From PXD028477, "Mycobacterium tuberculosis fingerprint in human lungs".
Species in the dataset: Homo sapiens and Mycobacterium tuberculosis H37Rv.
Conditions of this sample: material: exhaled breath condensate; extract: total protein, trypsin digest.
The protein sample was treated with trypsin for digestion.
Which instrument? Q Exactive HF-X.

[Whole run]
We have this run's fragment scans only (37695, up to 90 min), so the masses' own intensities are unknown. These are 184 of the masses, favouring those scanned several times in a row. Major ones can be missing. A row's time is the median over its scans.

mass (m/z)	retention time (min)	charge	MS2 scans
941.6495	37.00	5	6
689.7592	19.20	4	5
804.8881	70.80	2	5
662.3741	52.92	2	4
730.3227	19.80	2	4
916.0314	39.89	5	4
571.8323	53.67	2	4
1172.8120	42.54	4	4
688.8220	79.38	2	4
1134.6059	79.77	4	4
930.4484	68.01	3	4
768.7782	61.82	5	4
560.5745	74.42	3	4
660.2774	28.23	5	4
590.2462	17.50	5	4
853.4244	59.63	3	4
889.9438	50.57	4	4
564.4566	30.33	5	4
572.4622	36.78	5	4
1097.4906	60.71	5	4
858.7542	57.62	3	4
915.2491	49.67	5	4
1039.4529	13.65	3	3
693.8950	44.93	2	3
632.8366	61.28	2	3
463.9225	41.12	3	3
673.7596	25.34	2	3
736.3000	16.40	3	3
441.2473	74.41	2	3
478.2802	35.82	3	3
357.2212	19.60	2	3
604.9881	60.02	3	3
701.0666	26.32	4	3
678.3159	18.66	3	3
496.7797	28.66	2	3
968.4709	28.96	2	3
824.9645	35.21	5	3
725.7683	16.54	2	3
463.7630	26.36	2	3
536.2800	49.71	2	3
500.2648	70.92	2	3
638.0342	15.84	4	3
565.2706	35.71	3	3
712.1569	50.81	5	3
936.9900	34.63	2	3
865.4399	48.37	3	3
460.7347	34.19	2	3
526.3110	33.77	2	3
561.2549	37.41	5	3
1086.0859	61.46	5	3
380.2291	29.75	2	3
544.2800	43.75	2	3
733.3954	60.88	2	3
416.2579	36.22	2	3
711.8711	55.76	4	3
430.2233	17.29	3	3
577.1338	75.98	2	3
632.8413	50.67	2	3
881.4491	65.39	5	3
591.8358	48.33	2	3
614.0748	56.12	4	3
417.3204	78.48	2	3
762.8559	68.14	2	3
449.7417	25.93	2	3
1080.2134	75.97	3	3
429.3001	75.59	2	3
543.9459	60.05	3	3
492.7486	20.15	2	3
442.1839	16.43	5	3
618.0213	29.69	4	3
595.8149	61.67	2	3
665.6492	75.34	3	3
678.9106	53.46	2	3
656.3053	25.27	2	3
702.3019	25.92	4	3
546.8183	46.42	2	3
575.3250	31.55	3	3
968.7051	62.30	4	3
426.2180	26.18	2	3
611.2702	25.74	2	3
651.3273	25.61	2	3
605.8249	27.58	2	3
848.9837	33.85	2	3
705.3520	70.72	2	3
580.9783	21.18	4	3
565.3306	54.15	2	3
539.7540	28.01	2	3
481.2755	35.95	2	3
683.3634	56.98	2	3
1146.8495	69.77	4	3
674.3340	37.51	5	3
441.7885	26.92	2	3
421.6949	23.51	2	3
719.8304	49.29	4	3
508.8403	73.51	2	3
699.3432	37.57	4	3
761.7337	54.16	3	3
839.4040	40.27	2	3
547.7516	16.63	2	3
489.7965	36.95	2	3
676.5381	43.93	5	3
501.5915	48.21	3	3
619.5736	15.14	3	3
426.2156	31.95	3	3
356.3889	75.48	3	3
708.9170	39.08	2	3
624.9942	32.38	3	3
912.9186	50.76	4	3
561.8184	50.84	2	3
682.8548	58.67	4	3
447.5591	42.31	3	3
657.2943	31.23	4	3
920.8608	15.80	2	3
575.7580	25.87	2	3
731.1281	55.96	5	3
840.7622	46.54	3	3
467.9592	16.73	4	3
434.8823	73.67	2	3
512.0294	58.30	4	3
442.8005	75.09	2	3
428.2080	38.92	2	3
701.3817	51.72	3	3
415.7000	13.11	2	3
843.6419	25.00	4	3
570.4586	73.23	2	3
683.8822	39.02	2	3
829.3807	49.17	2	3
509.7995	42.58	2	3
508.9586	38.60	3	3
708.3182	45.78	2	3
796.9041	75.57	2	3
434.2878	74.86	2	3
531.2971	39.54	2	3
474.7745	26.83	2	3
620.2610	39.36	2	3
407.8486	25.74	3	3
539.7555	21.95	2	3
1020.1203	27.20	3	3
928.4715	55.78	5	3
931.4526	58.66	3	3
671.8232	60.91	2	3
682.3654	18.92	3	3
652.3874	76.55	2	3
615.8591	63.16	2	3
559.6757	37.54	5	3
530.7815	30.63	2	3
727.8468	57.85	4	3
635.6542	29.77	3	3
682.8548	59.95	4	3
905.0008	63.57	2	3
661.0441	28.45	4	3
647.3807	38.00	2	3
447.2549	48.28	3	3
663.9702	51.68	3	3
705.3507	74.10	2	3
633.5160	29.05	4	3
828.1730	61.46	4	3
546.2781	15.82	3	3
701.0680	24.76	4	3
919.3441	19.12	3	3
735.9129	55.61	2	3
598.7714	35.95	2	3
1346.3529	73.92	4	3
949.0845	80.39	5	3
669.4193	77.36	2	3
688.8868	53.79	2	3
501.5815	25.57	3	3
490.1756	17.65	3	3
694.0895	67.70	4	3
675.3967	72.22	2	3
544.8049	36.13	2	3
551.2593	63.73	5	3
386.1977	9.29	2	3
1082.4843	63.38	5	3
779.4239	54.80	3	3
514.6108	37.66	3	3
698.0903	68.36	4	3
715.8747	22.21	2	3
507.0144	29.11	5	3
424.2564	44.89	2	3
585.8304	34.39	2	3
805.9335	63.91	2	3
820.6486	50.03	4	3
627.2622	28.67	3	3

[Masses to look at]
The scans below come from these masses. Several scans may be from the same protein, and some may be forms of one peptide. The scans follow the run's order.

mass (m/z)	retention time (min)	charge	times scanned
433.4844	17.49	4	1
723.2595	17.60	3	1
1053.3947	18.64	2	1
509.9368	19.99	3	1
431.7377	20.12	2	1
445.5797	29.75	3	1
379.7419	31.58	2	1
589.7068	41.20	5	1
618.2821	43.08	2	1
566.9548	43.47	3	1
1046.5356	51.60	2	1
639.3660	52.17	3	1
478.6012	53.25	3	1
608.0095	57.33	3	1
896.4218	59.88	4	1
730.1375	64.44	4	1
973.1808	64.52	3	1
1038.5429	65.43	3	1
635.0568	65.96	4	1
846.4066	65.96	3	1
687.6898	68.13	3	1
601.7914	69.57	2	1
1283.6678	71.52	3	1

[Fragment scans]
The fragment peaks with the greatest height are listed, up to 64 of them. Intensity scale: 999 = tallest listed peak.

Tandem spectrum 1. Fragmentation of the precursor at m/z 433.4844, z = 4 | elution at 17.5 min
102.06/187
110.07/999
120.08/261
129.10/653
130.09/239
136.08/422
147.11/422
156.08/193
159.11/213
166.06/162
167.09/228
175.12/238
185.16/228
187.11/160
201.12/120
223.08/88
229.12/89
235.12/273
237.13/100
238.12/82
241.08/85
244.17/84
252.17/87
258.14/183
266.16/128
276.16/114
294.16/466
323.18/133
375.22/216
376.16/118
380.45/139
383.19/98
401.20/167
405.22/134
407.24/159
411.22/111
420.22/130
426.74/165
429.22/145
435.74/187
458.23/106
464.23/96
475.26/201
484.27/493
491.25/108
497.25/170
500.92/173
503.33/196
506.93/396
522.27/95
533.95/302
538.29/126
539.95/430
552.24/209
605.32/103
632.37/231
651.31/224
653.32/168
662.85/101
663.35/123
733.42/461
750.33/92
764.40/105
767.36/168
Candidate peptides:
1) LVH[Carbamidomethyl]VEEPHTETVRK - 0.55
2) [Carbamidomethyl]-LVHVEEPHTETVRK - 0.35
These differ only in where the modification sits.
Marked peaks (best match): 102.06 is E immonium, 110.07 is H immonium, 129.10 is y1-H2O, 130.09 is y1-NH3, 147.11 is y1, 185.16 is a2, 252.17 is y4²⁺, 323.18 is y8³⁺, 380.45 is y12⁴⁺, 407.24 is b3, 426.74 is y7-H2O²⁺, 435.74 is y7²⁺, 475.26 is y8-H2O²⁺, 484.27 is y8²⁺, 503.33 is y4, 506.93 is y12³⁺, 522.27 is int. VH[Carbamidomethyl]VE, 539.95 is y13³⁺, 552.24 is int. H[Carbamidomethyl]VEE, 632.37 is y5, 662.85 is y11²⁺, 663.35 is y11²⁺ 13C, 733.42 is y6, 764.40 is b6

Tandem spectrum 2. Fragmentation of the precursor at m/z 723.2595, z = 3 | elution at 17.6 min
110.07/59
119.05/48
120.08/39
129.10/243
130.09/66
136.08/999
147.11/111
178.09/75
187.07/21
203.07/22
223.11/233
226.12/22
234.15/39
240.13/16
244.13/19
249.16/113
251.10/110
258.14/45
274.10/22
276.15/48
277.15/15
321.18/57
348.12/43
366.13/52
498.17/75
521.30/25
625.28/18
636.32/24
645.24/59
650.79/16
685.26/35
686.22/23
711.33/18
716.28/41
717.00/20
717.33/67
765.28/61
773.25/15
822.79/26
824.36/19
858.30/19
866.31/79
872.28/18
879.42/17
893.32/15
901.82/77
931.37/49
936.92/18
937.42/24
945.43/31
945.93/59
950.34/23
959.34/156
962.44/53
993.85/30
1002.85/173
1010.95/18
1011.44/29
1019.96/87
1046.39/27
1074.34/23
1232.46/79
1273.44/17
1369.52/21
Candidate peptides:
1) YSDASDC[Carbamidomethyl]HGEDSQAFC[Cysteinyl]EK - 0.90
Marked peaks: 110.07 is H immonium, 120.08 is F immonium, 129.10 is y1-H2O, 130.09 is y1-NH3, 136.08 is Y immonium, 147.11 is y1, 187.07 is int. DA, 203.07 is int. SD, 223.11 is a2, 251.10 is b2, 258.14 is y2-H2O, 274.10 is int. SDA, 276.15 is y2, 348.12 is b3-H2O, 366.13 is b3, 498.17 is y3, 645.24 is y4, 685.26 is y11²⁺, 716.28 is y5, 765.28 is y12²⁺, 822.79 is y13²⁺, 866.31 is y14²⁺, 893.32 is y15-NH3²⁺, 901.82 is y15²⁺, 931.37 is y7, 950.34 is y16-H2O²⁺, 959.34 is y16²⁺, 993.85 is y17-H2O²⁺, 1002.85 is y17²⁺, 1046.39 is y8, 1232.46 is y10, 1369.52 is y11

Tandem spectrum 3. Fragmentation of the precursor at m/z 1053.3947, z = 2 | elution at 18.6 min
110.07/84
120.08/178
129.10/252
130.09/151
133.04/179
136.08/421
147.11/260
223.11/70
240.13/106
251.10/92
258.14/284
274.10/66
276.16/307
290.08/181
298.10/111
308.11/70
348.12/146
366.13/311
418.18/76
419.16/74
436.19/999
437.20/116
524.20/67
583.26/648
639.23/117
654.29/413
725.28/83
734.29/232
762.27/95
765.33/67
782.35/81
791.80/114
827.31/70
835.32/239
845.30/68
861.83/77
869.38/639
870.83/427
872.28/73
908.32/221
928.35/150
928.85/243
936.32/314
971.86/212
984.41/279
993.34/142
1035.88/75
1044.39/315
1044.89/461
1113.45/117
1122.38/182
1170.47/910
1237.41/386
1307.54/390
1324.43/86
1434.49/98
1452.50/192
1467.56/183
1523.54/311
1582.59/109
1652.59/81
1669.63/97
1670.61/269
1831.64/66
Against scan 2, the neutral mass is about 61.98 Da lighter. Recurring here: that scan's b2, b3, y1 and y2. Moved by the same mass: that scan's y3 to 436.19, y4 to 583.26, y5 to 654.29, y7 to 869.38, y8 to 984.41.
Candidate peptides:
1) YSDASDC[Carbamidomethyl]HGEDSQAFC[Carbamidomethyl]EK - 0.99
Marked peaks: 110.07 is H immonium, 120.08 is F immonium, 129.10 is y1-H2O, 130.09 is y1-NH3, 133.04 is C(cam) immonium, 136.08 is Y immonium, 147.11 is y1, 223.11 is a2, 251.10 is b2, 258.14 is y2-H2O, 274.10 is int. SDA, 276.16 is y2, 290.08 is int. C[Carbamidomethyl]E, 298.10 is int. C[Carbamidomethyl]H, 308.11 is int. FC[Carbamidomethyl], 348.12 is b3-H2O, 366.13 is b3, 418.18 is y3-H2O, 419.16 is b4-H2O, 436.19 is y3, 524.20 is b5, 583.26 is y4, 639.23 is b6, 654.29 is y5, 725.28 is y12-H2O²⁺, 734.29 is y12²⁺, 762.27 is b14²⁺, 765.33 is y6-NH3, 782.35 is y6, 791.80 is y13²⁺, 835.32 is y14²⁺, 861.83 is y15-H2O²⁺, 869.38 is y7, 870.83 is y15²⁺, 908.32 is a8, 928.35 is y16²⁺, 928.85 is y16²⁺ 13C, 936.32 is b8, 971.86 is y17²⁺, 984.41 is y8, 993.34 is b9, 1044.39 is parent-H2O²⁺, 1044.89 is parent-NH3²⁺, 1113.45 is y9, 1122.38 is b10, 1170.47 is y10, 1237.41 is b11, 1307.54 is y11, 1324.43 is b12, 1434.49 is b13-H2O, 1452.50 is b13, 1467.56 is y12, 1523.54 is b14, 1582.59 is y13, 1652.59 is b15-H2O, 1669.63 is y14, 1670.61 is b15

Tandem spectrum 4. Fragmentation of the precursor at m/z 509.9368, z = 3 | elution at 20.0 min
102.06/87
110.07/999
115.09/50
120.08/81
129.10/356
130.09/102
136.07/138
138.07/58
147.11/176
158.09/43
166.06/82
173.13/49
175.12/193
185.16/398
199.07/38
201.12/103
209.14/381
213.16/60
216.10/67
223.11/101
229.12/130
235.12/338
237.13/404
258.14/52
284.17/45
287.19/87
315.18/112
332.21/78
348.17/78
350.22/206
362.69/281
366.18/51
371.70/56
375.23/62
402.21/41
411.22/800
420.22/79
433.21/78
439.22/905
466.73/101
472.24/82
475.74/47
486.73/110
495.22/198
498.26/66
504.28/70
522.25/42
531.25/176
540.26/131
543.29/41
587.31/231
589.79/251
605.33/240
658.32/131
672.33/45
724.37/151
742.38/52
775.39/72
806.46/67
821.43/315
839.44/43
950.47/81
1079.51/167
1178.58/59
Candidate peptides: no reliable match

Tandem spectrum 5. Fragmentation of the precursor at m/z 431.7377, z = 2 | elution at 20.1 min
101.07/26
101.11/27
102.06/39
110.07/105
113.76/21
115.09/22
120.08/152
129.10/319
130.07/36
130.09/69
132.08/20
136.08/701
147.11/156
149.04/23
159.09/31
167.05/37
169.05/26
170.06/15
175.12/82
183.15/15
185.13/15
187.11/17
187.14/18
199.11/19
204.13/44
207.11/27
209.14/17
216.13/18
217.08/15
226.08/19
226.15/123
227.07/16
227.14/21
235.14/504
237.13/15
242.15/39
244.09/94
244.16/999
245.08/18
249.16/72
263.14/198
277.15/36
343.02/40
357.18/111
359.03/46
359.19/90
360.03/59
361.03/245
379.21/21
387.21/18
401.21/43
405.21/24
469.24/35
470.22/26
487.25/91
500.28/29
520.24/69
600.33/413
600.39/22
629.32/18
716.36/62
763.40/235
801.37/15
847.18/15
Candidate peptides:
1) VYIQDPK - 0.99
Marked peaks: 101.07 is Q immonium, 101.11 is K immonium, 129.10 is y1-H2O, 130.09 is y1-NH3, 136.08 is Y immonium, 147.11 is y1, 226.15 is y2-H2O, 227.14 is y2-NH3, 235.14 is a2, 242.15 is int. IQ, 244.09 is int. QD, 244.16 is y2, 249.16 is int. YI-CO, 263.14 is b2, 277.15 is int. YI, 357.18 is int. IQD, 359.19 is y3, 405.21 is int. YIQ, 469.24 is y4-H2O, 470.22 is y4-NH3, 487.25 is y4, 520.24 is int. YIQD, 600.33 is y5, 716.36 is b6, 763.40 is y6

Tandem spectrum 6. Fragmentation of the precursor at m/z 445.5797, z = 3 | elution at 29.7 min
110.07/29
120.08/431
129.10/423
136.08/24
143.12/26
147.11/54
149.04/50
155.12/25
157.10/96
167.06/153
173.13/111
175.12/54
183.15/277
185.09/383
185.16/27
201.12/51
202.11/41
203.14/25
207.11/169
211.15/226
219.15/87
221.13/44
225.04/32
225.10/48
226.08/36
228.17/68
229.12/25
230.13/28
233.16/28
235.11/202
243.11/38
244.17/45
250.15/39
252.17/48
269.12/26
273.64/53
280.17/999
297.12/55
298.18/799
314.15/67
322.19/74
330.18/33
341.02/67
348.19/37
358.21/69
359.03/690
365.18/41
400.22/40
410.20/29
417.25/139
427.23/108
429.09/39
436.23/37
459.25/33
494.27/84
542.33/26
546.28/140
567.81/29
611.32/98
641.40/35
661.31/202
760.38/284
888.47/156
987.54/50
Candidate peptides:
1) LSFVKVDSHFR - 0.99
Marked peaks: 110.07 is H immonium, 120.08 is F immonium, 173.13 is a2, 175.12 is y1, 201.12 is b2, 230.13 is y3²⁺, 273.64 is y4²⁺, 322.19 is y2, 330.18 is b3-H2O, 348.19 is b3, 436.23 is y7-NH3²⁺, 459.25 is y3, 494.27 is y8²⁺, 546.28 is y4, 567.81 is y9²⁺, 611.32 is y10²⁺, 661.31 is y5, 760.38 is y6, 888.47 is y7, 987.54 is y8

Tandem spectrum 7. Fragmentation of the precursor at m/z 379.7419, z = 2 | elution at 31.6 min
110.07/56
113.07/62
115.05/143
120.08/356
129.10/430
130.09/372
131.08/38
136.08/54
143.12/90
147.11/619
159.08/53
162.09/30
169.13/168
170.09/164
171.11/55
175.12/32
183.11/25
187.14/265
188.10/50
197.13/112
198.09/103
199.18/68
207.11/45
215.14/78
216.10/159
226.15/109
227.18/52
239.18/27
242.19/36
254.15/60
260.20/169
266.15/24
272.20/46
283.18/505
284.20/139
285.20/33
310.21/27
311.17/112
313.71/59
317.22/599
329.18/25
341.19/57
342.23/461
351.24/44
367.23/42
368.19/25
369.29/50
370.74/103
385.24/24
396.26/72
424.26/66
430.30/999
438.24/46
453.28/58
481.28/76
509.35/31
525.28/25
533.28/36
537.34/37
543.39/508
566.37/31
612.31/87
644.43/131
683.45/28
Candidate peptides:
1) GGTLLGLK - 0.99
Marked peaks: 115.05 is b2, 129.10 is y1-H2O, 130.09 is y1-NH3, 131.08 is int. GT-CO, 143.12 is int. LG-CO, 147.11 is y1, 159.08 is int. GT, 171.11 is int. LG, 187.14 is int. TL-CO, 188.10 is a3, 197.13 is int. TL-H2O, 198.09 is b3-H2O, 199.18 is int. LL-CO, 215.14 is int. TL, 216.10 is b3, 227.18 is int. LL, 242.19 is y2-H2O, 260.20 is y2, 272.20 is y5²⁺, 284.20 is int. LLG, 311.17 is b4-H2O, 313.71 is y6-H2O²⁺, 317.22 is y3, 329.18 is b4, 342.23 is y7-H2O²⁺, 370.74 is parent-H2O²⁺, 385.24 is int. GTLL, 424.26 is b5-H2O, 430.30 is y4, 481.28 is b6-H2O, 543.39 is y5, 644.43 is y6, 683.45 is y7-H2O

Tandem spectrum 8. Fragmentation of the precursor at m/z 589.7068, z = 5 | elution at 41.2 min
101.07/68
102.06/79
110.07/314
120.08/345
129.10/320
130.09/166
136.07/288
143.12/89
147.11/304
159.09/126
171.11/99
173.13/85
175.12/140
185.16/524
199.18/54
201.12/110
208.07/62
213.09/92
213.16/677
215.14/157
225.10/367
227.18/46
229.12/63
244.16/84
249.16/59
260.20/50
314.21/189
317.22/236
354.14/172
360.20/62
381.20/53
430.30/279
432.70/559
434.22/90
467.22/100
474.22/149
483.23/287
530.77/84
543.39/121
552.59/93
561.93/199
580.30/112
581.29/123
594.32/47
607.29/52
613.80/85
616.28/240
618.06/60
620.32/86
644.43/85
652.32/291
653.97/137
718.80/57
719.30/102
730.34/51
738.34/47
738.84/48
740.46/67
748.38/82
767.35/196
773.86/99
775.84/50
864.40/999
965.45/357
Compared with scan 7, the neutral mass is about 2186.03 Da heavier. Recurring here: that scan's y1, y2, y3, y4, y5 and y6.
Candidate peptides:
1) SHELPC[Carbamidomethyl]GHTQTVQAHYILNGGTLLGLK - 0.99
Marked peaks: 101.07 is Q immonium, 102.06 is E immonium, 110.07 is H immonium, 129.10 is y1-H2O, 130.09 is y1-NH3, 136.07 is Y immonium, 147.11 is y1, 225.10 is b2, 260.20 is y2, 314.21 is y6-NH3²⁺, 317.22 is y3, 354.14 is b3, 430.30 is y4, 467.22 is b4, 543.39 is y5, 561.93 is b15³⁺, 616.28 is b16³⁺, 644.43 is y6, 653.97 is b17³⁺, 738.34 is b13²⁺, 738.84 is b13²⁺ 13C, 740.46 is y8-H2O, 773.86 is b14²⁺

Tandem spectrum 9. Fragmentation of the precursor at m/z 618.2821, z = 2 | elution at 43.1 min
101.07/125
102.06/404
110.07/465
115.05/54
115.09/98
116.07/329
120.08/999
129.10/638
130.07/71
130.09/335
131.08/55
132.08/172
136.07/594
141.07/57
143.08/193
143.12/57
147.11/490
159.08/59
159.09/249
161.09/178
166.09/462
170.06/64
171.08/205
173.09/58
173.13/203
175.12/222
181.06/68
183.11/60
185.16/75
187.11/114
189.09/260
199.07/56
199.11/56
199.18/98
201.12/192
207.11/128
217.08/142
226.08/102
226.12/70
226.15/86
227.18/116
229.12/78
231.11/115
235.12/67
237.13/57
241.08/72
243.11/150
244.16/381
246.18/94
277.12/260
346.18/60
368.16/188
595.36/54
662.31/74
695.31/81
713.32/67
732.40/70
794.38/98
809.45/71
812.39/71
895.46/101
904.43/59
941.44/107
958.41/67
Candidate peptides:
1) TEHPFTVEEF - 0.99
Marked peaks: 102.06 is E immonium, 110.07 is H immonium, 120.08 is F immonium, 166.09 is y1, 277.12 is y2-H2O, 346.18 is int. PFT, 368.16 is b3, 695.31 is b6-H2O, 713.32 is b6, 794.38 is b7-H2O, 812.39 is b7, 941.44 is b8

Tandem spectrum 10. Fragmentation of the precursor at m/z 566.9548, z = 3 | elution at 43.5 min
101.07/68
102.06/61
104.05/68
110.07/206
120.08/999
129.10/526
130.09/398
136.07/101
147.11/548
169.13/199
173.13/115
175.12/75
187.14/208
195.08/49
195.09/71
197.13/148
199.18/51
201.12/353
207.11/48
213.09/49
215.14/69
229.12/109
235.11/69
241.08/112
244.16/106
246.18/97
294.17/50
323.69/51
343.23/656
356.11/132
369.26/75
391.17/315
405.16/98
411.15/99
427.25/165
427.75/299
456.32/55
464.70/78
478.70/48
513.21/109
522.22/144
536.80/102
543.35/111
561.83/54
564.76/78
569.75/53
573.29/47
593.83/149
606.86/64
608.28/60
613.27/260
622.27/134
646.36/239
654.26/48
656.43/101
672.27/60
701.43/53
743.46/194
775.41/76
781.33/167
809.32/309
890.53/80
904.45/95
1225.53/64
Candidate peptides:
1) [Gln->pyro-Glu]-QEDMKGHFSISIPVK - 0.99
Marked peaks: 101.07 is Q immonium, 102.06 is E immonium, 104.05 is M immonium, 110.07 is H immonium, 120.08 is F immonium, 129.10 is y1-H2O, 130.09 is y1-NH3, 147.11 is y1, 169.13 is int. PV-CO, 173.13 is int. SI-CO, 195.09 is int. GH, 197.13 is int. PV, 201.12 is int. SI, 207.11 is int. FS-CO, 213.09 is a2, 235.11 is int. FS, 241.08 is b2, 246.18 is y2, 343.23 is y3, 356.11 is b3, 405.16 is b7²⁺, 456.32 is y4, 478.70 is b8²⁺, 513.21 is b9-H2O²⁺, 522.22 is b9²⁺, 543.35 is y5, 569.75 is b10-H2O²⁺, 606.86 is y11²⁺, 613.27 is b11-H2O²⁺, 622.27 is b11²⁺, 654.26 is b6-H2O, 656.43 is y6, 672.27 is b6, 743.46 is y7, 781.33 is a7, 809.32 is b7, 890.53 is y8, 1225.53 is b11-H2O

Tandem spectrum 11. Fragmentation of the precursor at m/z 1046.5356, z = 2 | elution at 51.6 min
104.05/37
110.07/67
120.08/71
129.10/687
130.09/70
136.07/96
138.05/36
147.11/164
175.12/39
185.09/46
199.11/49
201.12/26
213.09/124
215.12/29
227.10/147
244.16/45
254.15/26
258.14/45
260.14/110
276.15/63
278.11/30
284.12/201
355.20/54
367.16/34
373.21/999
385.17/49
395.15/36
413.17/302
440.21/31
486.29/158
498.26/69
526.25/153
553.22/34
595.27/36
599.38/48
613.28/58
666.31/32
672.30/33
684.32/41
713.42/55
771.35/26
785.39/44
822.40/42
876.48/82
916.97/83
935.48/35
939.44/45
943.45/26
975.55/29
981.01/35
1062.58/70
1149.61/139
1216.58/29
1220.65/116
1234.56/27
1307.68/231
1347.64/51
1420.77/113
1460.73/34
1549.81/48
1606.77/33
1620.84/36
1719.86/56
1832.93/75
Candidate peptides:
1) MKPDAELSASSVYNLLPEK - 0.99
Marked peaks: 104.05 is M immonium, 129.10 is y1-H2O, 130.09 is y1-NH3, 136.07 is Y immonium, 147.11 is y1, 185.09 is int. PD-CO, 199.11 is int. PE-CO, 201.12 is int. LS, 213.09 is int. PD, 227.10 is int. PE, 258.14 is y2-H2O, 260.14 is b2, 276.15 is y2, 278.11 is int. YN, 284.12 is int. PDA, 355.20 is y3-H2O, 373.21 is y3, 413.17 is int. PDAE, 486.29 is y4, 526.25 is int. PDAEL, 599.38 is y5, 613.28 is int. PDAELS, 672.30 is b6, 713.42 is y6, 785.39 is b7, 876.48 is y7, 916.97 is y17²⁺, 943.45 is b9, 975.55 is y8, 981.01 is y18²⁺, 1062.58 is y9, 1149.61 is y10, 1216.58 is b12, 1220.65 is y11, 1307.68 is y12, 1420.77 is y13, 1549.81 is y14, 1606.77 is b15, 1620.84 is y15, 1719.86 is b16, 1832.93 is y17

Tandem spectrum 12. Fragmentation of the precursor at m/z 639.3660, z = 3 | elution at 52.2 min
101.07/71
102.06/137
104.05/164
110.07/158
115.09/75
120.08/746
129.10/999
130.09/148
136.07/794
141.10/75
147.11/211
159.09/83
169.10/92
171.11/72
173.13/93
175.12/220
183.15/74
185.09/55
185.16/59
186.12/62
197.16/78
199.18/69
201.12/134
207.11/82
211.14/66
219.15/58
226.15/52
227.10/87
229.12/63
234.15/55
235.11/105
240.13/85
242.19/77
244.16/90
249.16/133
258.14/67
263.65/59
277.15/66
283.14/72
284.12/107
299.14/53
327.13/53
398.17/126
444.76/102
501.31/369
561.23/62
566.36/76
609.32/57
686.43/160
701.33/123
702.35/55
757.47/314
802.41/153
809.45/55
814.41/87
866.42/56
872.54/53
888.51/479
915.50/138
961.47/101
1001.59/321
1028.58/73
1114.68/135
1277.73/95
Candidate peptides:
1) KLSFYYLIMAK[Carbamidomethyl]GGIVR - 0.75
Marked peaks: 104.05 is M immonium, 120.08 is F immonium, 136.07 is Y immonium, 171.11 is int. GI, 173.13 is int. LS-CO, 175.12 is y1, 201.12 is int. LS, 207.11 is int. SF-CO, 235.11 is int. SF, 242.19 is b2, 249.16 is int. YL-CO, 277.15 is int. YL, 299.14 is int. YY-CO, 327.13 is int. YY, 398.17 is int. SFY, 444.76 is y8²⁺, 501.31 is y5, 561.23 is int. SFYY, 686.43 is y6, 757.47 is y7, 802.41 is b6, 888.51 is y8, 915.50 is b7, 1001.59 is y9, 1028.58 is b8, 1114.68 is y10, 1277.73 is y11

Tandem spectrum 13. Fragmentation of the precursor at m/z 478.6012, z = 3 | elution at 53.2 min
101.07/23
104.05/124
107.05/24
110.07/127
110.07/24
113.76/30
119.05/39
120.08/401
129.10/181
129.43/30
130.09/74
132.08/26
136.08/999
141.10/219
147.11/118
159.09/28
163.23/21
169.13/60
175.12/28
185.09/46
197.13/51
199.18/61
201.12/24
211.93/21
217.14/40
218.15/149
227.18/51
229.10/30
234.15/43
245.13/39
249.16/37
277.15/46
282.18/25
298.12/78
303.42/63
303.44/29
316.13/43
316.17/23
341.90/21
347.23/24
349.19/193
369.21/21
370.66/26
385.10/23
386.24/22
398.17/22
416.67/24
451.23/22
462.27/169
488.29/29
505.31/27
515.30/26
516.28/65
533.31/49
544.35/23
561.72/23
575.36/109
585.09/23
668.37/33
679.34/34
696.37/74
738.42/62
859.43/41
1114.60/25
Candidate peptides:
1) [Carbamidomethyl]-KLSFYYLIMAK - 0.45
2) K[Carbamidomethyl]LSFYYLIMAK - 0.30
These differ only in where the modification sits.
Marked peaks (best match): 104.05 is M immonium, 120.08 is F immonium, 129.10 is y1-H2O, 130.09 is y1-NH3, 136.08 is Y immonium, 141.10 is b2-H2O²⁺, 147.11 is y1, 199.18 is int. LI-CO, 201.12 is y2-NH3, 217.14 is int. IM-CO, 218.15 is y2, 227.18 is int. LI, 245.13 is int. IM, 249.16 is int. YL-CO, 277.15 is int. YL, 282.18 is b2-NH3, 316.17 is int. IMA, 349.19 is y3, 369.21 is b3-NH3, 386.24 is b3, 398.17 is int. SFY, 462.27 is y4, 505.31 is a4, 515.30 is b4-H2O, 516.28 is b4-NH3, 533.31 is b4, 575.36 is y5, 668.37 is a5, 679.34 is b5-NH3, 696.37 is b5, 738.42 is y6, 859.43 is b6

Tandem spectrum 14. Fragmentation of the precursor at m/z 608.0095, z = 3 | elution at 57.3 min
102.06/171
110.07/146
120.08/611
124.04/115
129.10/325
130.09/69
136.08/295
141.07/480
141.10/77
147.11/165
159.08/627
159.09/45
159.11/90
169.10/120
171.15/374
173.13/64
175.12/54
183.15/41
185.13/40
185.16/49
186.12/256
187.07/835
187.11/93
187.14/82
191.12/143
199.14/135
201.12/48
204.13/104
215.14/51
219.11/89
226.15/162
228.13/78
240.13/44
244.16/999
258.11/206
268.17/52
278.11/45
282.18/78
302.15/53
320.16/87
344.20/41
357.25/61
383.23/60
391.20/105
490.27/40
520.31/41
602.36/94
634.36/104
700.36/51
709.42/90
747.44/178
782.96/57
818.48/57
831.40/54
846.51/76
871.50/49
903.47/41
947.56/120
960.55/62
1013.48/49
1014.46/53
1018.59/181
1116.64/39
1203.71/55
Candidate peptides:
1) GEAFTLK[Carbamidomethyl]ATVLNYLPK - 0.90
Marked peaks: 102.06 is E immonium, 120.08 is F immonium, 129.10 is y1-H2O, 130.09 is y1-NH3, 136.08 is Y immonium, 147.11 is y1, 159.08 is a2, 173.13 is int. TV-CO, 187.07 is b2, 187.14 is int. TL-CO, 191.12 is int. AF-CO, 201.12 is int. TV, 215.14 is int. TL, 219.11 is int. AF, 226.15 is y2-H2O, 228.13 is int. LN, 244.16 is y2, 258.11 is b3, 278.11 is int. NY, 302.15 is int. AFT-H2O, 320.16 is int. AFT, 357.25 is y3, 391.20 is int. LNY, 490.27 is int. VLNY, 520.31 is y4, 602.36 is y10²⁺, 634.36 is y5, 709.42 is y12²⁺, 747.44 is y6, 782.96 is y13²⁺, 818.48 is y14²⁺, 846.51 is y7, 947.56 is y8, 1018.59 is y9, 1203.71 is y10

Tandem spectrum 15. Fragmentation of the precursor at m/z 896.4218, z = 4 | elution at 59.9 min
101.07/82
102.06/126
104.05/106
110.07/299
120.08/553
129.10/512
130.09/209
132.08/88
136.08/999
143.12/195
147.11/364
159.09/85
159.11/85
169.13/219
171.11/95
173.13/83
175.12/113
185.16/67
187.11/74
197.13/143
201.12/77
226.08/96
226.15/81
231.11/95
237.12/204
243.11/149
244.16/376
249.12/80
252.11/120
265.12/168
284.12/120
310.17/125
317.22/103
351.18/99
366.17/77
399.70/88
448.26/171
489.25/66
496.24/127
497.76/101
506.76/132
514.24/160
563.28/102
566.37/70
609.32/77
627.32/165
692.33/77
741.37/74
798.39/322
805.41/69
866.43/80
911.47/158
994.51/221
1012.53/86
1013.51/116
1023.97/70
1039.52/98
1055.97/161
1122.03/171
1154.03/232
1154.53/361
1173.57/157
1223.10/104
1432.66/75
Candidate peptides:
1) HNVYINGITYTPVSSTNEKDM[Oxidation]YSFLEDMGLK - 0.99
Marked peaks: 102.06 is E immonium, 104.05 is M immonium, 110.07 is H immonium, 120.08 is F immonium, 129.10 is y1-H2O, 130.09 is y1-NH3, 136.08 is Y immonium, 143.12 is int. GI-CO, 147.11 is y1, 159.11 is y3²⁺, 169.13 is int. PV-CO, 171.11 is int. GI, 187.11 is int. VS, 197.13 is int. PV, 237.12 is int. TY-CO, 252.11 is b2, 265.12 is int. TY, 317.22 is y3, 351.18 is b3, 366.17 is int. TYT, 399.70 is b7²⁺, 448.26 is y4, 497.76 is b9-H2O²⁺, 506.76 is b9²⁺, 514.24 is b4, 563.28 is y5, 627.32 is b5, 692.33 is y6, 741.37 is b6, 798.39 is b7, 805.41 is y7, 911.47 is b8, 994.51 is b9-H2O, 1012.53 is b9, 1023.97 is y18-CH4SO²⁺, 1039.52 is y9, 1055.97 is y18²⁺, 1122.03 is y20-CH4SO²⁺, 1154.03 is y20²⁺, 1154.53 is y20²⁺ 13C

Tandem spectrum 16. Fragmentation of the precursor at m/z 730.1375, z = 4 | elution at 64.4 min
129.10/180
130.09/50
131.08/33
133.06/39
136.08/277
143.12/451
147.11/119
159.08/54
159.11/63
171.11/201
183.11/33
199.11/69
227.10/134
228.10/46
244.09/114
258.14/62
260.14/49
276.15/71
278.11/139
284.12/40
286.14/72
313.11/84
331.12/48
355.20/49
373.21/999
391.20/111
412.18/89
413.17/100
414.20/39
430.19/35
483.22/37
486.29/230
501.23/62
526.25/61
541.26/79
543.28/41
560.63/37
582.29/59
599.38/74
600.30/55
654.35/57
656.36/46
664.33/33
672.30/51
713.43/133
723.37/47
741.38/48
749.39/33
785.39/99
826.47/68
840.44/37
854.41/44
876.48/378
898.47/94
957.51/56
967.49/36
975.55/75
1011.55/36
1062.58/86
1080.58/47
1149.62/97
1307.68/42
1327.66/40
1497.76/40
Relative to scan 11, the neutral mass is about 825.46 Da heavier. Shared peaks include that scan's y3, y4, y5, y7, y8, y9, y10 and y12. Moved by the same mass: that scan's b6 to 1497.76 (b14 here).
Candidate peptides:
1) AVDQSVLLMKPDAELSASSVYNLLPEK - 0.99
Marked peaks: 129.10 is y1-H2O, 130.09 is y1-NH3, 131.08 is int. SA-CO, 136.08 is Y immonium, 143.12 is a2, 147.11 is y1, 159.08 is int. SA, 171.11 is b2, 199.11 is int. PE-CO, 227.10 is int. PE, 244.09 is int. DQ, 258.14 is a3, 260.14 is int. MK, 276.15 is y2, 278.11 is int. YN, 284.12 is int. PDA, 286.14 is b3, 313.11 is int. DQS-H2O, 331.12 is int. DQS, 355.20 is y3-H2O, 373.21 is y3, 391.20 is int. YNL, 413.17 is int. PDAE, 414.20 is b4, 430.19 is int. VDQS, 483.22 is b5-H2O, 486.29 is y4, 501.23 is b5, 526.25 is int. PDAEL, 582.29 is b6-H2O, 599.38 is y5, 600.30 is b6, 654.35 is y12²⁺, 749.39 is b14²⁺, 826.47 is b8, 840.44 is b16-H2O²⁺, 876.48 is y7, 957.51 is b9, 975.55 is y8, 1062.58 is y9, 1149.62 is y10, 1307.68 is y12, 1497.76 is b14

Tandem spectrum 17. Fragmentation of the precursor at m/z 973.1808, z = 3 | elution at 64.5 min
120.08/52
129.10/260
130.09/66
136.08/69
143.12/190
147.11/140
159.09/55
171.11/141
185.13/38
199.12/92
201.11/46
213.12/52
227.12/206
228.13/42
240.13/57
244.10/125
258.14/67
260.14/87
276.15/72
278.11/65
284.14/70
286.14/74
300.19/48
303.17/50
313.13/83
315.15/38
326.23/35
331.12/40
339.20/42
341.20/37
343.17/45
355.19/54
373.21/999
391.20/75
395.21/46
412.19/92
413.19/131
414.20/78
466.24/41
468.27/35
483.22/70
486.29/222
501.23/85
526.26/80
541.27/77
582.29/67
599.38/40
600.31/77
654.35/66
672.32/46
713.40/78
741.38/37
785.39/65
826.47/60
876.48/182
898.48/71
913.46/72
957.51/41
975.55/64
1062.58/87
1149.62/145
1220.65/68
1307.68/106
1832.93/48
Same neutral mass as scan 16, at another charge and at about the same time. Shared peaks include scan 16's y4, y5, y7, y8, y9, y10, y12 and y12²⁺.
Candidate peptides:
1) AVDQSVLLMKPDAELSASSVYNLLPEK - 0.99
Marked peaks: 129.10 is y1-H2O, 130.09 is y1-NH3, 136.08 is Y immonium, 143.12 is a2, 147.11 is y1, 171.11 is b2, 258.14 is a3, 260.14 is int. MK, 276.15 is y2, 278.11 is int. YN, 286.14 is b3, 331.12 is int. DQS, 373.21 is y3, 391.20 is int. YNL, 414.20 is b4, 483.22 is b5-H2O, 486.29 is y4, 501.23 is b5, 582.29 is b6-H2O, 599.38 is y5, 654.35 is y12²⁺, 826.47 is b8, 876.48 is y7, 957.51 is b9, 975.55 is y8, 1062.58 is y9, 1149.62 is y10, 1220.65 is y11, 1307.68 is y12, 1832.93 is y17

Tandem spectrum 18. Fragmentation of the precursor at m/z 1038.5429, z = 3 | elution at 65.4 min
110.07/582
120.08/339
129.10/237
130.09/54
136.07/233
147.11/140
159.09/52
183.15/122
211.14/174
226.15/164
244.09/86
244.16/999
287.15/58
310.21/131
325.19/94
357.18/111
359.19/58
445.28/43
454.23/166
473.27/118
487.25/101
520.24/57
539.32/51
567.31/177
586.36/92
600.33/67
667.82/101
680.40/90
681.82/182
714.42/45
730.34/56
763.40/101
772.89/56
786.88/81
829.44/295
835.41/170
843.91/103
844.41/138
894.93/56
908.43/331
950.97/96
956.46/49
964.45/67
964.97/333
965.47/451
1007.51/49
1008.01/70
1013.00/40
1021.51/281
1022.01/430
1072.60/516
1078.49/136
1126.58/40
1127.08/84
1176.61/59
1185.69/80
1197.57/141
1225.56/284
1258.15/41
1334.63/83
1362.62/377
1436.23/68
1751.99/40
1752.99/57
Compared with scan 5, this peptide measures about 2251.15 Da heavier. Shared peaks include scan 5's y1, y2, y3, y4, y5 and y6.
Candidate peptides:
1) FRVVSMDENFHPLNELIPLVYIQDPK - 0.99
Marked peaks: 110.07 is H immonium, 120.08 is F immonium, 129.10 is y1-H2O, 130.09 is y1-NH3, 136.07 is Y immonium, 147.11 is y1, 183.15 is int. PL-CO, 211.14 is int. PL, 226.15 is y2-H2O, 244.09 is int. EN, 244.16 is y2, 287.15 is b2-NH3, 310.21 is int. PLV, 325.19 is int. PLN, 357.18 is int. LNE, 359.19 is y3, 454.23 is int. PLNE, 473.27 is int. PLVY, 487.25 is y4, 520.24 is int. YIQD, 567.31 is int. PLNEL, 586.36 is int. PLVYI, 600.33 is y5, 680.40 is int. PLNELI, 681.82 is b11²⁺, 714.42 is int. PLVYIQ, 730.34 is b12²⁺, 763.40 is y6, 786.88 is b13²⁺, 835.41 is b7, 843.91 is b14²⁺, 844.41 is b14²⁺ 13C, 908.43 is b15²⁺, 956.46 is b16-NH3²⁺, 964.45 is b8, 964.97 is b16²⁺, 965.47 is b16²⁺ 13C, 1013.00 is b17-NH3²⁺, 1021.51 is b17²⁺, 1022.01 is b17²⁺ 13C, 1072.60 is y9, 1078.49 is b9, 1126.58 is b19²⁺, 1127.08 is b19²⁺ 13C, 1185.69 is y10, 1197.57 is a10, 1225.56 is b10, 1334.63 is a11, 1362.62 is b11, 1751.99 is y15, 1752.99 is y15 13C

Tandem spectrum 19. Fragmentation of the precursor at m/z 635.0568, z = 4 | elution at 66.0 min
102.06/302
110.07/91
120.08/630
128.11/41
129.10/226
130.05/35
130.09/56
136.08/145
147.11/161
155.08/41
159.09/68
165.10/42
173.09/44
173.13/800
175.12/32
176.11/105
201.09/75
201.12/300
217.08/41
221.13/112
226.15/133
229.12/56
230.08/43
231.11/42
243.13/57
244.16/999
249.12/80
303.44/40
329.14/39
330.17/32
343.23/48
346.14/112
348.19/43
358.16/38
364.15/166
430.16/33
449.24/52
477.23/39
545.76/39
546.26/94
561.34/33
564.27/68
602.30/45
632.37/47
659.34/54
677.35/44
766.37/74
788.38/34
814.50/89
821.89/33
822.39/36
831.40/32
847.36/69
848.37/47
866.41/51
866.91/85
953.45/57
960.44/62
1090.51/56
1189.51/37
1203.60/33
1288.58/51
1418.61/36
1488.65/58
Candidate peptides:
1) SLFTDLEAENDVLHC[Cysteinyl]VAFAVPK - 0.90
Marked peaks: 102.06 is E immonium, 110.07 is H immonium, 120.08 is F immonium, 129.10 is y1-H2O, 130.09 is y1-NH3, 147.11 is y1, 173.09 is int. EA-CO, 173.13 is a2, 201.09 is int. EA, 201.12 is b2, 217.08 is int. TD, 221.13 is int. FT-CO, 226.15 is y2-H2O, 229.12 is int. DL, 230.08 is int. ND, 231.11 is int. FT-H2O, 243.13 is int. LE, 244.16 is y2, 249.12 is int. FT, 329.14 is int. NDV, 330.17 is int. TDL, 343.23 is y3, 346.14 is int. FTD-H2O, 348.19 is b3, 358.16 is int. DLE, 364.15 is int. FTD, 430.16 is int. AEND, 449.24 is b4, 477.23 is y8²⁺, 545.76 is y9²⁺, 546.26 is b5-H2O, 561.34 is y5, 564.27 is b5, 602.30 is y10²⁺, 632.37 is y6, 659.34 is b6-H2O, 677.35 is b6, 766.37 is y13²⁺, 788.38 is b7-H2O, 821.89 is y14-H2O²⁺, 822.39 is y14-NH3²⁺, 866.41 is y15²⁺, 866.91 is y15²⁺ 13C, 953.45 is y8, 1090.51 is y9, 1203.60 is y10

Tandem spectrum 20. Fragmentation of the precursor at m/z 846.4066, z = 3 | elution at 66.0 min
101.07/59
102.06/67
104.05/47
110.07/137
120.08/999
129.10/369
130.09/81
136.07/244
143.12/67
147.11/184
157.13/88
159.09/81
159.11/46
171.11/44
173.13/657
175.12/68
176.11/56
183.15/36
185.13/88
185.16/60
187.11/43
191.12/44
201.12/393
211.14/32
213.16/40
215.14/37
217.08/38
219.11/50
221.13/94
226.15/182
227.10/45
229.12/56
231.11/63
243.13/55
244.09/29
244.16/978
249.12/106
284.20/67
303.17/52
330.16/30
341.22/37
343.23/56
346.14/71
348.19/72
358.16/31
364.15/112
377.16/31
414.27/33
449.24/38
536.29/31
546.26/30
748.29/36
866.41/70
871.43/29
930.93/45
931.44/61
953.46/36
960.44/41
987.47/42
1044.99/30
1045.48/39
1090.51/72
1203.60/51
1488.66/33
The same neutral mass as scan 19, at another charge and at about the same time. The peaks in common include that scan's b4, y1, y2, y3, y8, y9, y10 and y15²⁺.
Candidate peptides:
1) SLFTDLEAENDVLHC[Cysteinyl]VAFAVPK - 0.85
Marked peaks: 102.06 is E immonium, 110.07 is H immonium, 120.08 is F immonium, 129.10 is y1-H2O, 130.09 is y1-NH3, 143.12 is int. VA-CO, 147.11 is y1, 171.11 is int. VA, 173.13 is a2, 185.16 is int. VL-CO, 191.12 is int. AF-CO, 201.12 is b2, 213.16 is int. VL, 215.14 is int. LE-CO, 217.08 is int. TD, 219.11 is int. AF, 221.13 is int. FT-CO, 226.15 is y2-H2O, 229.12 is int. DL, 231.11 is int. FT-H2O, 243.13 is int. LE, 244.09 is int. EN, 244.16 is y2, 249.12 is int. FT, 330.16 is int. TDL, 343.23 is y3, 346.14 is int. FTD-H2O, 348.19 is b3, 358.16 is int. DLE, 364.15 is int. FTD, 414.27 is y4, 449.24 is b4, 546.26 is b5-H2O, 866.41 is y15²⁺, 930.93 is y16²⁺, 931.44 is y16²⁺ 13C, 953.46 is y8, 987.47 is y17²⁺, 1044.99 is y18²⁺, 1090.51 is y9, 1203.60 is y10

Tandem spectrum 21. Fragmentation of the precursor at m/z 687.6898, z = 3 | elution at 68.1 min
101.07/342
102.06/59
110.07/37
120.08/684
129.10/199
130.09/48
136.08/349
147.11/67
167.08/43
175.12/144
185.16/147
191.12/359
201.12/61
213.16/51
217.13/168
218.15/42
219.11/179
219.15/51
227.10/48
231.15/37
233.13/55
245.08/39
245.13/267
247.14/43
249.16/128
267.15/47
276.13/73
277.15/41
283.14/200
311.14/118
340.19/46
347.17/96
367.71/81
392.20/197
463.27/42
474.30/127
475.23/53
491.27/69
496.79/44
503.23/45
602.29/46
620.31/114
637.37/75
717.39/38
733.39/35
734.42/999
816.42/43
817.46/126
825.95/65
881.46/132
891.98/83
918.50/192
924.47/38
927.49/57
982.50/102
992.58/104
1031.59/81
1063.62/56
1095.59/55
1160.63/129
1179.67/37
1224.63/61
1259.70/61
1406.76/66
Candidate peptides:
1) AFQPFFVELTM[Oxidation]PYSVIR - 0.99
Marked peaks: 101.07 is Q immonium, 102.06 is E immonium, 120.08 is F immonium, 136.08 is Y immonium, 175.12 is y1, 185.16 is int. VI-CO, 191.12 is a2, 213.16 is int. VI, 217.13 is int. PF-CO, 219.11 is b2, 219.15 is int. FV-CO, 245.13 is int. PF, 247.14 is int. FV, 276.13 is int. FQ, 347.17 is b3, 367.71 is y6²⁺, 392.20 is int. PFF, 474.30 is y4, 491.27 is int. PFFV, 620.31 is int. PFFVE, 637.37 is y5, 717.39 is y6-NH3, 733.39 is int. PFFVEL, 734.42 is y6, 817.46 is y7-CH4SO, 881.46 is y7, 918.50 is y8-CH4SO, 982.50 is y8, 1031.59 is y9-CH4SO, 1095.59 is y9, 1160.63 is y10-CH4SO, 1224.63 is y10, 1259.70 is y11-CH4SO, 1406.76 is y12-CH4SO

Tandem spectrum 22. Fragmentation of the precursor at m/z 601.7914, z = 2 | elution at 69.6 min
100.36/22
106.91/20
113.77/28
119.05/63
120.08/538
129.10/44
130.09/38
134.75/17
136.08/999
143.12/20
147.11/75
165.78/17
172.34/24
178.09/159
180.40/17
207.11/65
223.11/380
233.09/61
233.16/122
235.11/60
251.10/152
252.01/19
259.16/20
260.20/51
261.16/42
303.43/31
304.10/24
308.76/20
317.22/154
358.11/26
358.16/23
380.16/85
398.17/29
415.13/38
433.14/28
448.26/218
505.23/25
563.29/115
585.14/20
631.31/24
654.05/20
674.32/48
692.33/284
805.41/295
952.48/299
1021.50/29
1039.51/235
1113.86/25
Against scan 15, this peptide measures about 2380.09 Da lighter. The peaks in common include scan 15's y1, y3, y4, y5, y6, y7 and y9.
Candidate peptides:
1) YSFLEDMGLK - 0.99
Marked peaks: 120.08 is F immonium, 129.10 is y1-H2O, 130.09 is y1-NH3, 136.08 is Y immonium, 147.11 is y1, 207.11 is int. SF-CO, 223.11 is a2, 233.09 is b2-H2O, 233.16 is int. FL-CO, 235.11 is int. SF, 251.10 is b2, 260.20 is y2, 261.16 is int. FL, 304.10 is int. DMG, 317.22 is y3, 358.16 is int. LED, 380.16 is b3-H2O, 398.17 is b3, 433.14 is int. EDMG, 448.26 is y4, 505.23 is int. FLED, 563.29 is y5, 674.32 is y6-H2O, 692.33 is y6, 805.41 is y7, 952.48 is y8, 1021.50 is y9-H2O, 1039.51 is y9

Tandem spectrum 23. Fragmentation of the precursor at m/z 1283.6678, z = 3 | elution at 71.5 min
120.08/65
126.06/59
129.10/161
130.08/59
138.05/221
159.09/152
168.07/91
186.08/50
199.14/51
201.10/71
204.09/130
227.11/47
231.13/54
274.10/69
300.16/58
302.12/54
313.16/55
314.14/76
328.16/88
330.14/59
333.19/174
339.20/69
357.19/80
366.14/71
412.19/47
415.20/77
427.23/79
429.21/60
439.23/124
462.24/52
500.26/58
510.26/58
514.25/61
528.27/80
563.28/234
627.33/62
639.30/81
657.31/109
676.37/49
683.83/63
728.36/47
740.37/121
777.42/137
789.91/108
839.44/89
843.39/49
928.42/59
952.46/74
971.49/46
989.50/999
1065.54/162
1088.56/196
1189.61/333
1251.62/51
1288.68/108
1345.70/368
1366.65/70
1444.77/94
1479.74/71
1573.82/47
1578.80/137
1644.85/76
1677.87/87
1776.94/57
Candidate peptides:
1) KYFPETWIWDLVVVNSAGVAEVGVTVPDTITEWK - 0.99
Marked peaks: 120.08 is F immonium, 129.10 is y1-H2O, 159.09 is W immonium, 302.12 is int. WD, 314.14 is int. PDT, 330.14 is int. NSAG, 333.19 is y2, 415.20 is int. IWD, 439.23 is b3, 462.24 is y3, 563.28 is y4, 657.31 is int. PDTITE, 676.37 is y5, 683.83 is b10²⁺, 740.37 is b11²⁺, 777.42 is y6, 789.91 is b12²⁺, 839.44 is b13²⁺, 952.46 is b7, 971.49 is y8-H2O, 989.50 is y8, 1065.54 is b8, 1088.56 is y9, 1189.61 is y10, 1251.62 is b9, 1288.68 is y11, 1345.70 is y12, 1366.65 is b10, 1444.77 is y13, 1479.74 is b11, 1573.82 is y14, 1578.80 is b12, 1644.85 is y15, 1677.87 is b13, 1776.94 is b14

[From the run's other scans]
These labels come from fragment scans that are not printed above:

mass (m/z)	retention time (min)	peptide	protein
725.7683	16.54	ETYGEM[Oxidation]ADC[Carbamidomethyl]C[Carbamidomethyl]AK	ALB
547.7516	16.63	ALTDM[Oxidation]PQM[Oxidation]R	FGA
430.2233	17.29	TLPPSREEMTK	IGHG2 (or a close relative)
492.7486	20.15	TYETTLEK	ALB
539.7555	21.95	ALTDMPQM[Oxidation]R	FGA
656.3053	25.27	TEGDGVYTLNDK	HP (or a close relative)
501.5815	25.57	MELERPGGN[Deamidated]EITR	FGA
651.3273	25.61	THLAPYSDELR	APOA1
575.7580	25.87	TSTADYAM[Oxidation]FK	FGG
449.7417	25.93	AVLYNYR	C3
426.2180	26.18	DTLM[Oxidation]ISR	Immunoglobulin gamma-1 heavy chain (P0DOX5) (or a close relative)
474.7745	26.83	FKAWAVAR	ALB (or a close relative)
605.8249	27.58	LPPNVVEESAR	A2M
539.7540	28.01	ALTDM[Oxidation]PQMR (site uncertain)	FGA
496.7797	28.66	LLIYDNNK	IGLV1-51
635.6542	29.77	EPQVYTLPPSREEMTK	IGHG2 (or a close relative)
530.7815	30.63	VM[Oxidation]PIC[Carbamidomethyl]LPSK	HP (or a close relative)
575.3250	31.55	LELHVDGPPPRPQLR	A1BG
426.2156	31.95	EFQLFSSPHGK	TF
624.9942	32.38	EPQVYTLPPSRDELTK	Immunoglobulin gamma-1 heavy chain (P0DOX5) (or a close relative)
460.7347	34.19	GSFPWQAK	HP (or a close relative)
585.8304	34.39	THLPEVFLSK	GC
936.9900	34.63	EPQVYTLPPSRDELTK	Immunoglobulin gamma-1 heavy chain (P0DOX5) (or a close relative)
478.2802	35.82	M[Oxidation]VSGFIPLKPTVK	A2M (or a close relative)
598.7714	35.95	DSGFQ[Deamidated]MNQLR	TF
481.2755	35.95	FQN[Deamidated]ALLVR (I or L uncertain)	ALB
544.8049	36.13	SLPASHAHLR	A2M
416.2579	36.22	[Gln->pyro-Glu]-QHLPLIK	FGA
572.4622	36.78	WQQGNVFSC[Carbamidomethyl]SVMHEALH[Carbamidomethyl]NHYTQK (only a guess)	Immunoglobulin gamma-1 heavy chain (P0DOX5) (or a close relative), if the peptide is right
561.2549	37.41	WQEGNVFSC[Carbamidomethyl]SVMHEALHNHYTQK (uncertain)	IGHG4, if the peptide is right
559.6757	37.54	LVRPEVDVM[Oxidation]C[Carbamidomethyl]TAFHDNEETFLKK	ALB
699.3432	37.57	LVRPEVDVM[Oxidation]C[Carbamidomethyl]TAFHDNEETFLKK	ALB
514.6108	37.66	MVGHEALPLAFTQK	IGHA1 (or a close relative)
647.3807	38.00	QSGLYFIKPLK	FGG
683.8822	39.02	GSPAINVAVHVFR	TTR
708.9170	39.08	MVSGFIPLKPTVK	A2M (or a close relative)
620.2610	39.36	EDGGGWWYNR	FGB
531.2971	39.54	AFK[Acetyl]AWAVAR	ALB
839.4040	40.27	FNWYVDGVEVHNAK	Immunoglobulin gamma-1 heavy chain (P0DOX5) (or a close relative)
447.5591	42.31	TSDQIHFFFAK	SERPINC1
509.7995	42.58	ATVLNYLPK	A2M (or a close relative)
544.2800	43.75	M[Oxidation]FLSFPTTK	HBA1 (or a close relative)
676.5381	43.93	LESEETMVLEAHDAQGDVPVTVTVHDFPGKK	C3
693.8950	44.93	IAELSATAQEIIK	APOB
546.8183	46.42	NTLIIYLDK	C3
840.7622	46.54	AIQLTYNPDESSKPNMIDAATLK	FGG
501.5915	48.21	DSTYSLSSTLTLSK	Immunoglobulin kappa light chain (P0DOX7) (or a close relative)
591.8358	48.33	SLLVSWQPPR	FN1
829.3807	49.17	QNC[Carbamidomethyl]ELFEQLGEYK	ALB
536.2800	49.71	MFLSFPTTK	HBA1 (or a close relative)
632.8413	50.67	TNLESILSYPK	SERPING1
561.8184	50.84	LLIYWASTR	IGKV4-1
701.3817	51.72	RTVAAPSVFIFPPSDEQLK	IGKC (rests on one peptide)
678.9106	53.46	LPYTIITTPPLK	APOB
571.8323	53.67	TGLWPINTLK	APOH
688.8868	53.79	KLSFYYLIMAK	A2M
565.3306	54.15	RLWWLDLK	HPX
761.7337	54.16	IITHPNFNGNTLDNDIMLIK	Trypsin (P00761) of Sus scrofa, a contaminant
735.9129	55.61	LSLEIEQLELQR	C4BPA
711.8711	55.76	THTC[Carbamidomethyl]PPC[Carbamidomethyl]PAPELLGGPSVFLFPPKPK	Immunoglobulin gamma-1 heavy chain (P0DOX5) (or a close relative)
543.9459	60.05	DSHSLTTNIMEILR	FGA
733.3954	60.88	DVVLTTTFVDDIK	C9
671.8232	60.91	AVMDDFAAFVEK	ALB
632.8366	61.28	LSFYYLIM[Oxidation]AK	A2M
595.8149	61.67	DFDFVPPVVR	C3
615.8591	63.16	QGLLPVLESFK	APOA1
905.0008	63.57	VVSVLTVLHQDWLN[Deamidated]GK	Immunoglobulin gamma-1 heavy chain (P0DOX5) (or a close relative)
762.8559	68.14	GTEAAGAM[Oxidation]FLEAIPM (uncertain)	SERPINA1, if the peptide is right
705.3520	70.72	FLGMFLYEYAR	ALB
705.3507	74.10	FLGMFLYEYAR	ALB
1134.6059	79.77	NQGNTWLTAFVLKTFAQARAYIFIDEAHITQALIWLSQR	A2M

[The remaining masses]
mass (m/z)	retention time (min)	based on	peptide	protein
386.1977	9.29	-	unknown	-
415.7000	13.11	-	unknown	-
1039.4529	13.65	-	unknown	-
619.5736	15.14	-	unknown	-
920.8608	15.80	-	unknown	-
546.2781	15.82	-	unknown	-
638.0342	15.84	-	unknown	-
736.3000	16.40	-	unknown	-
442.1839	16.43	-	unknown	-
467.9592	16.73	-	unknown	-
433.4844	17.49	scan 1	LVH[Carbamidomethyl]VEEPHTETVRK (site uncertain)	A2M
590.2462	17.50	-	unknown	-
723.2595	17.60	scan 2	YSDASDC[Carbamidomethyl]HGEDSQAFC[Cysteinyl]EK	A2M
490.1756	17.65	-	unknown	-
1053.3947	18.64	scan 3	YSDASDC[Carbamidomethyl]HGEDSQAFC[Carbamidomethyl]EK	A2M
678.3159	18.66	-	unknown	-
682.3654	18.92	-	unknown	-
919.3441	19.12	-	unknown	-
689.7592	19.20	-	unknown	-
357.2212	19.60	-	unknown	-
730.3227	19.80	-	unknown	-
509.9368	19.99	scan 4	unknown	-
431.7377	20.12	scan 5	VYIQDPK	A2M
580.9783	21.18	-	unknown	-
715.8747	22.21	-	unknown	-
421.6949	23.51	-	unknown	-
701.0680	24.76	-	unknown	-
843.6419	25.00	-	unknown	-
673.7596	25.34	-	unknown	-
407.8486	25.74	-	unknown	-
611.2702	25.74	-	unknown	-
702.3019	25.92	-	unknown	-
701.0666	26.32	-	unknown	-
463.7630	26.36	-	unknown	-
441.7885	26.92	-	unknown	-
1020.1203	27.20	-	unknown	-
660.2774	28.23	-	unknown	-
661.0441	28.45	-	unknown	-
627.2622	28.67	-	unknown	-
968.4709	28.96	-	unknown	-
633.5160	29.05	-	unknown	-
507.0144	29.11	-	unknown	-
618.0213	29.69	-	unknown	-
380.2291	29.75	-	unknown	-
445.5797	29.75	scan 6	LSFVKVDSHFR	A2M
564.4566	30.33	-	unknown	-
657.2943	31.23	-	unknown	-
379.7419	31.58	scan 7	GGTLLGLK	A2M
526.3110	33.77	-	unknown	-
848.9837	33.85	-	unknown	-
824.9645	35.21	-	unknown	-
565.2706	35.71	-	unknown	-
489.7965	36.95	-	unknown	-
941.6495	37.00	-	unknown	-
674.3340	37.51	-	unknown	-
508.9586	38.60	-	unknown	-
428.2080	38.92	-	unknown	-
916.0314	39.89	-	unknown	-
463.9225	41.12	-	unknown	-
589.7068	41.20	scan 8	SHELPC[Carbamidomethyl]GHTQTVQAHYILNGGTLLGLK	A2M
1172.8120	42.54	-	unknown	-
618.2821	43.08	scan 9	TEHPFTVEEF	A2M
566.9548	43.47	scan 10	[Gln->pyro-Glu]-QEDMKGHFSISIPVK	A2M
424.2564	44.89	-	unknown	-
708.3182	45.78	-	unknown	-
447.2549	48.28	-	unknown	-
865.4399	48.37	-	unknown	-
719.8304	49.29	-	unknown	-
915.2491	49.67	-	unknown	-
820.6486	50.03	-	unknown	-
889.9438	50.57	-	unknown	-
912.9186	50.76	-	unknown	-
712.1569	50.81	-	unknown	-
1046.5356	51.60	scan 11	MKPDAELSASSVYNLLPEK	A2M
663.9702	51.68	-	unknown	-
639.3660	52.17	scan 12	KLSFYYLIMAK[Carbamidomethyl]GGIVR (uncertain)	A2M, if the peptide is right
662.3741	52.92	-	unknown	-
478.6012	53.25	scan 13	[Carbamidomethyl]-KLSFYYLIMAK (only a guess)	A2M, if the peptide is right
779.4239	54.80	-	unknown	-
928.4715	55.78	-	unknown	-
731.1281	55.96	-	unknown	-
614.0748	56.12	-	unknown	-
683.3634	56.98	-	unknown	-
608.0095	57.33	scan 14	GEAFTLK[Carbamidomethyl]ATVLNYLPK	A2M
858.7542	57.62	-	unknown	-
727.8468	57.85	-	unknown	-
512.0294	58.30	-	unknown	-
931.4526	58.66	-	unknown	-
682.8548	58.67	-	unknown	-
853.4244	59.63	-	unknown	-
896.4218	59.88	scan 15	HNVYINGITYTPVSSTNEKDM[Oxidation]YSFLEDMGLK	A2M
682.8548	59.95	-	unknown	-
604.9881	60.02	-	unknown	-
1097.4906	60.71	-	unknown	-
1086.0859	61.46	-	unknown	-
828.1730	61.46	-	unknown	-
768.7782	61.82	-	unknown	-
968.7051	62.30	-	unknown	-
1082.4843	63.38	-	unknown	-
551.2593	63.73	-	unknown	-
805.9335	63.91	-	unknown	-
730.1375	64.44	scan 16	AVDQSVLLMKPDAELSASSVYNLLPEK	A2M
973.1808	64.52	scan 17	AVDQSVLLMKPDAELSASSVYNLLPEK	A2M
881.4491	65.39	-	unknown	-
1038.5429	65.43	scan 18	FRVVSMDENFHPLNELIPLVYIQDPK	A2M
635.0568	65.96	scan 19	SLFTDLEAENDVLHC[Cysteinyl]VAFAVPK	A2M
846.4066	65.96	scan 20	SLFTDLEAENDVLHC[Cysteinyl]VAFAVPK	A2M
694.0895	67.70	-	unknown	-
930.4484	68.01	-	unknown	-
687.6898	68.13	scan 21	AFQPFFVELTM[Oxidation]PYSVIR	A2M (or a close relative)
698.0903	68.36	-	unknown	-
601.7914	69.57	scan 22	YSFLEDMGLK	A2M
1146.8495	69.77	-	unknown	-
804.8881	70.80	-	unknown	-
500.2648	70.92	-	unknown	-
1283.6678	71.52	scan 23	KYFPETWIWDLVVVNSAGVAEVGVTVPDTITEWK	A2M
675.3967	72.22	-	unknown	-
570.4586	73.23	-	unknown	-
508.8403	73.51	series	probably a PEG-type polymer or detergent, one of a series 44.026 Da apart in neutral mass	-
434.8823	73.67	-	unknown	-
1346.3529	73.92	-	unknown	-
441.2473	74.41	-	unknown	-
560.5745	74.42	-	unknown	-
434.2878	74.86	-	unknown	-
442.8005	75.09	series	probably a PEG-type polymer or detergent, one of a series 44.026 Da apart in neutral mass	-
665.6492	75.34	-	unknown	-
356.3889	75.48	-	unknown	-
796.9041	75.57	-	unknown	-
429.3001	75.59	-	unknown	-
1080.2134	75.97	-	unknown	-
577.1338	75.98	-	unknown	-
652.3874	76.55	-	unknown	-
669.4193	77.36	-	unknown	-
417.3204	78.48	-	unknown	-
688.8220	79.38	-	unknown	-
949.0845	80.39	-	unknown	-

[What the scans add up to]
- Scans 1, 2, 3, 5, 6, 7, 8, 9, 10, 11, 14, 15, 16, 17, 18, 19, 20, 21, 22 and 23: 17 peptides of Alpha-2-macroglobulin (A2M, P01023). These scans cover residues 72-93, 146-171, 215-224, 272-289, 350-360, 465-491, 517-531, 599-625, 646-676, 720-766 and 788-820 of its 1474 residues. 1 of the peptides could also come from a close relative. Scans 12 and 13 may belong here too.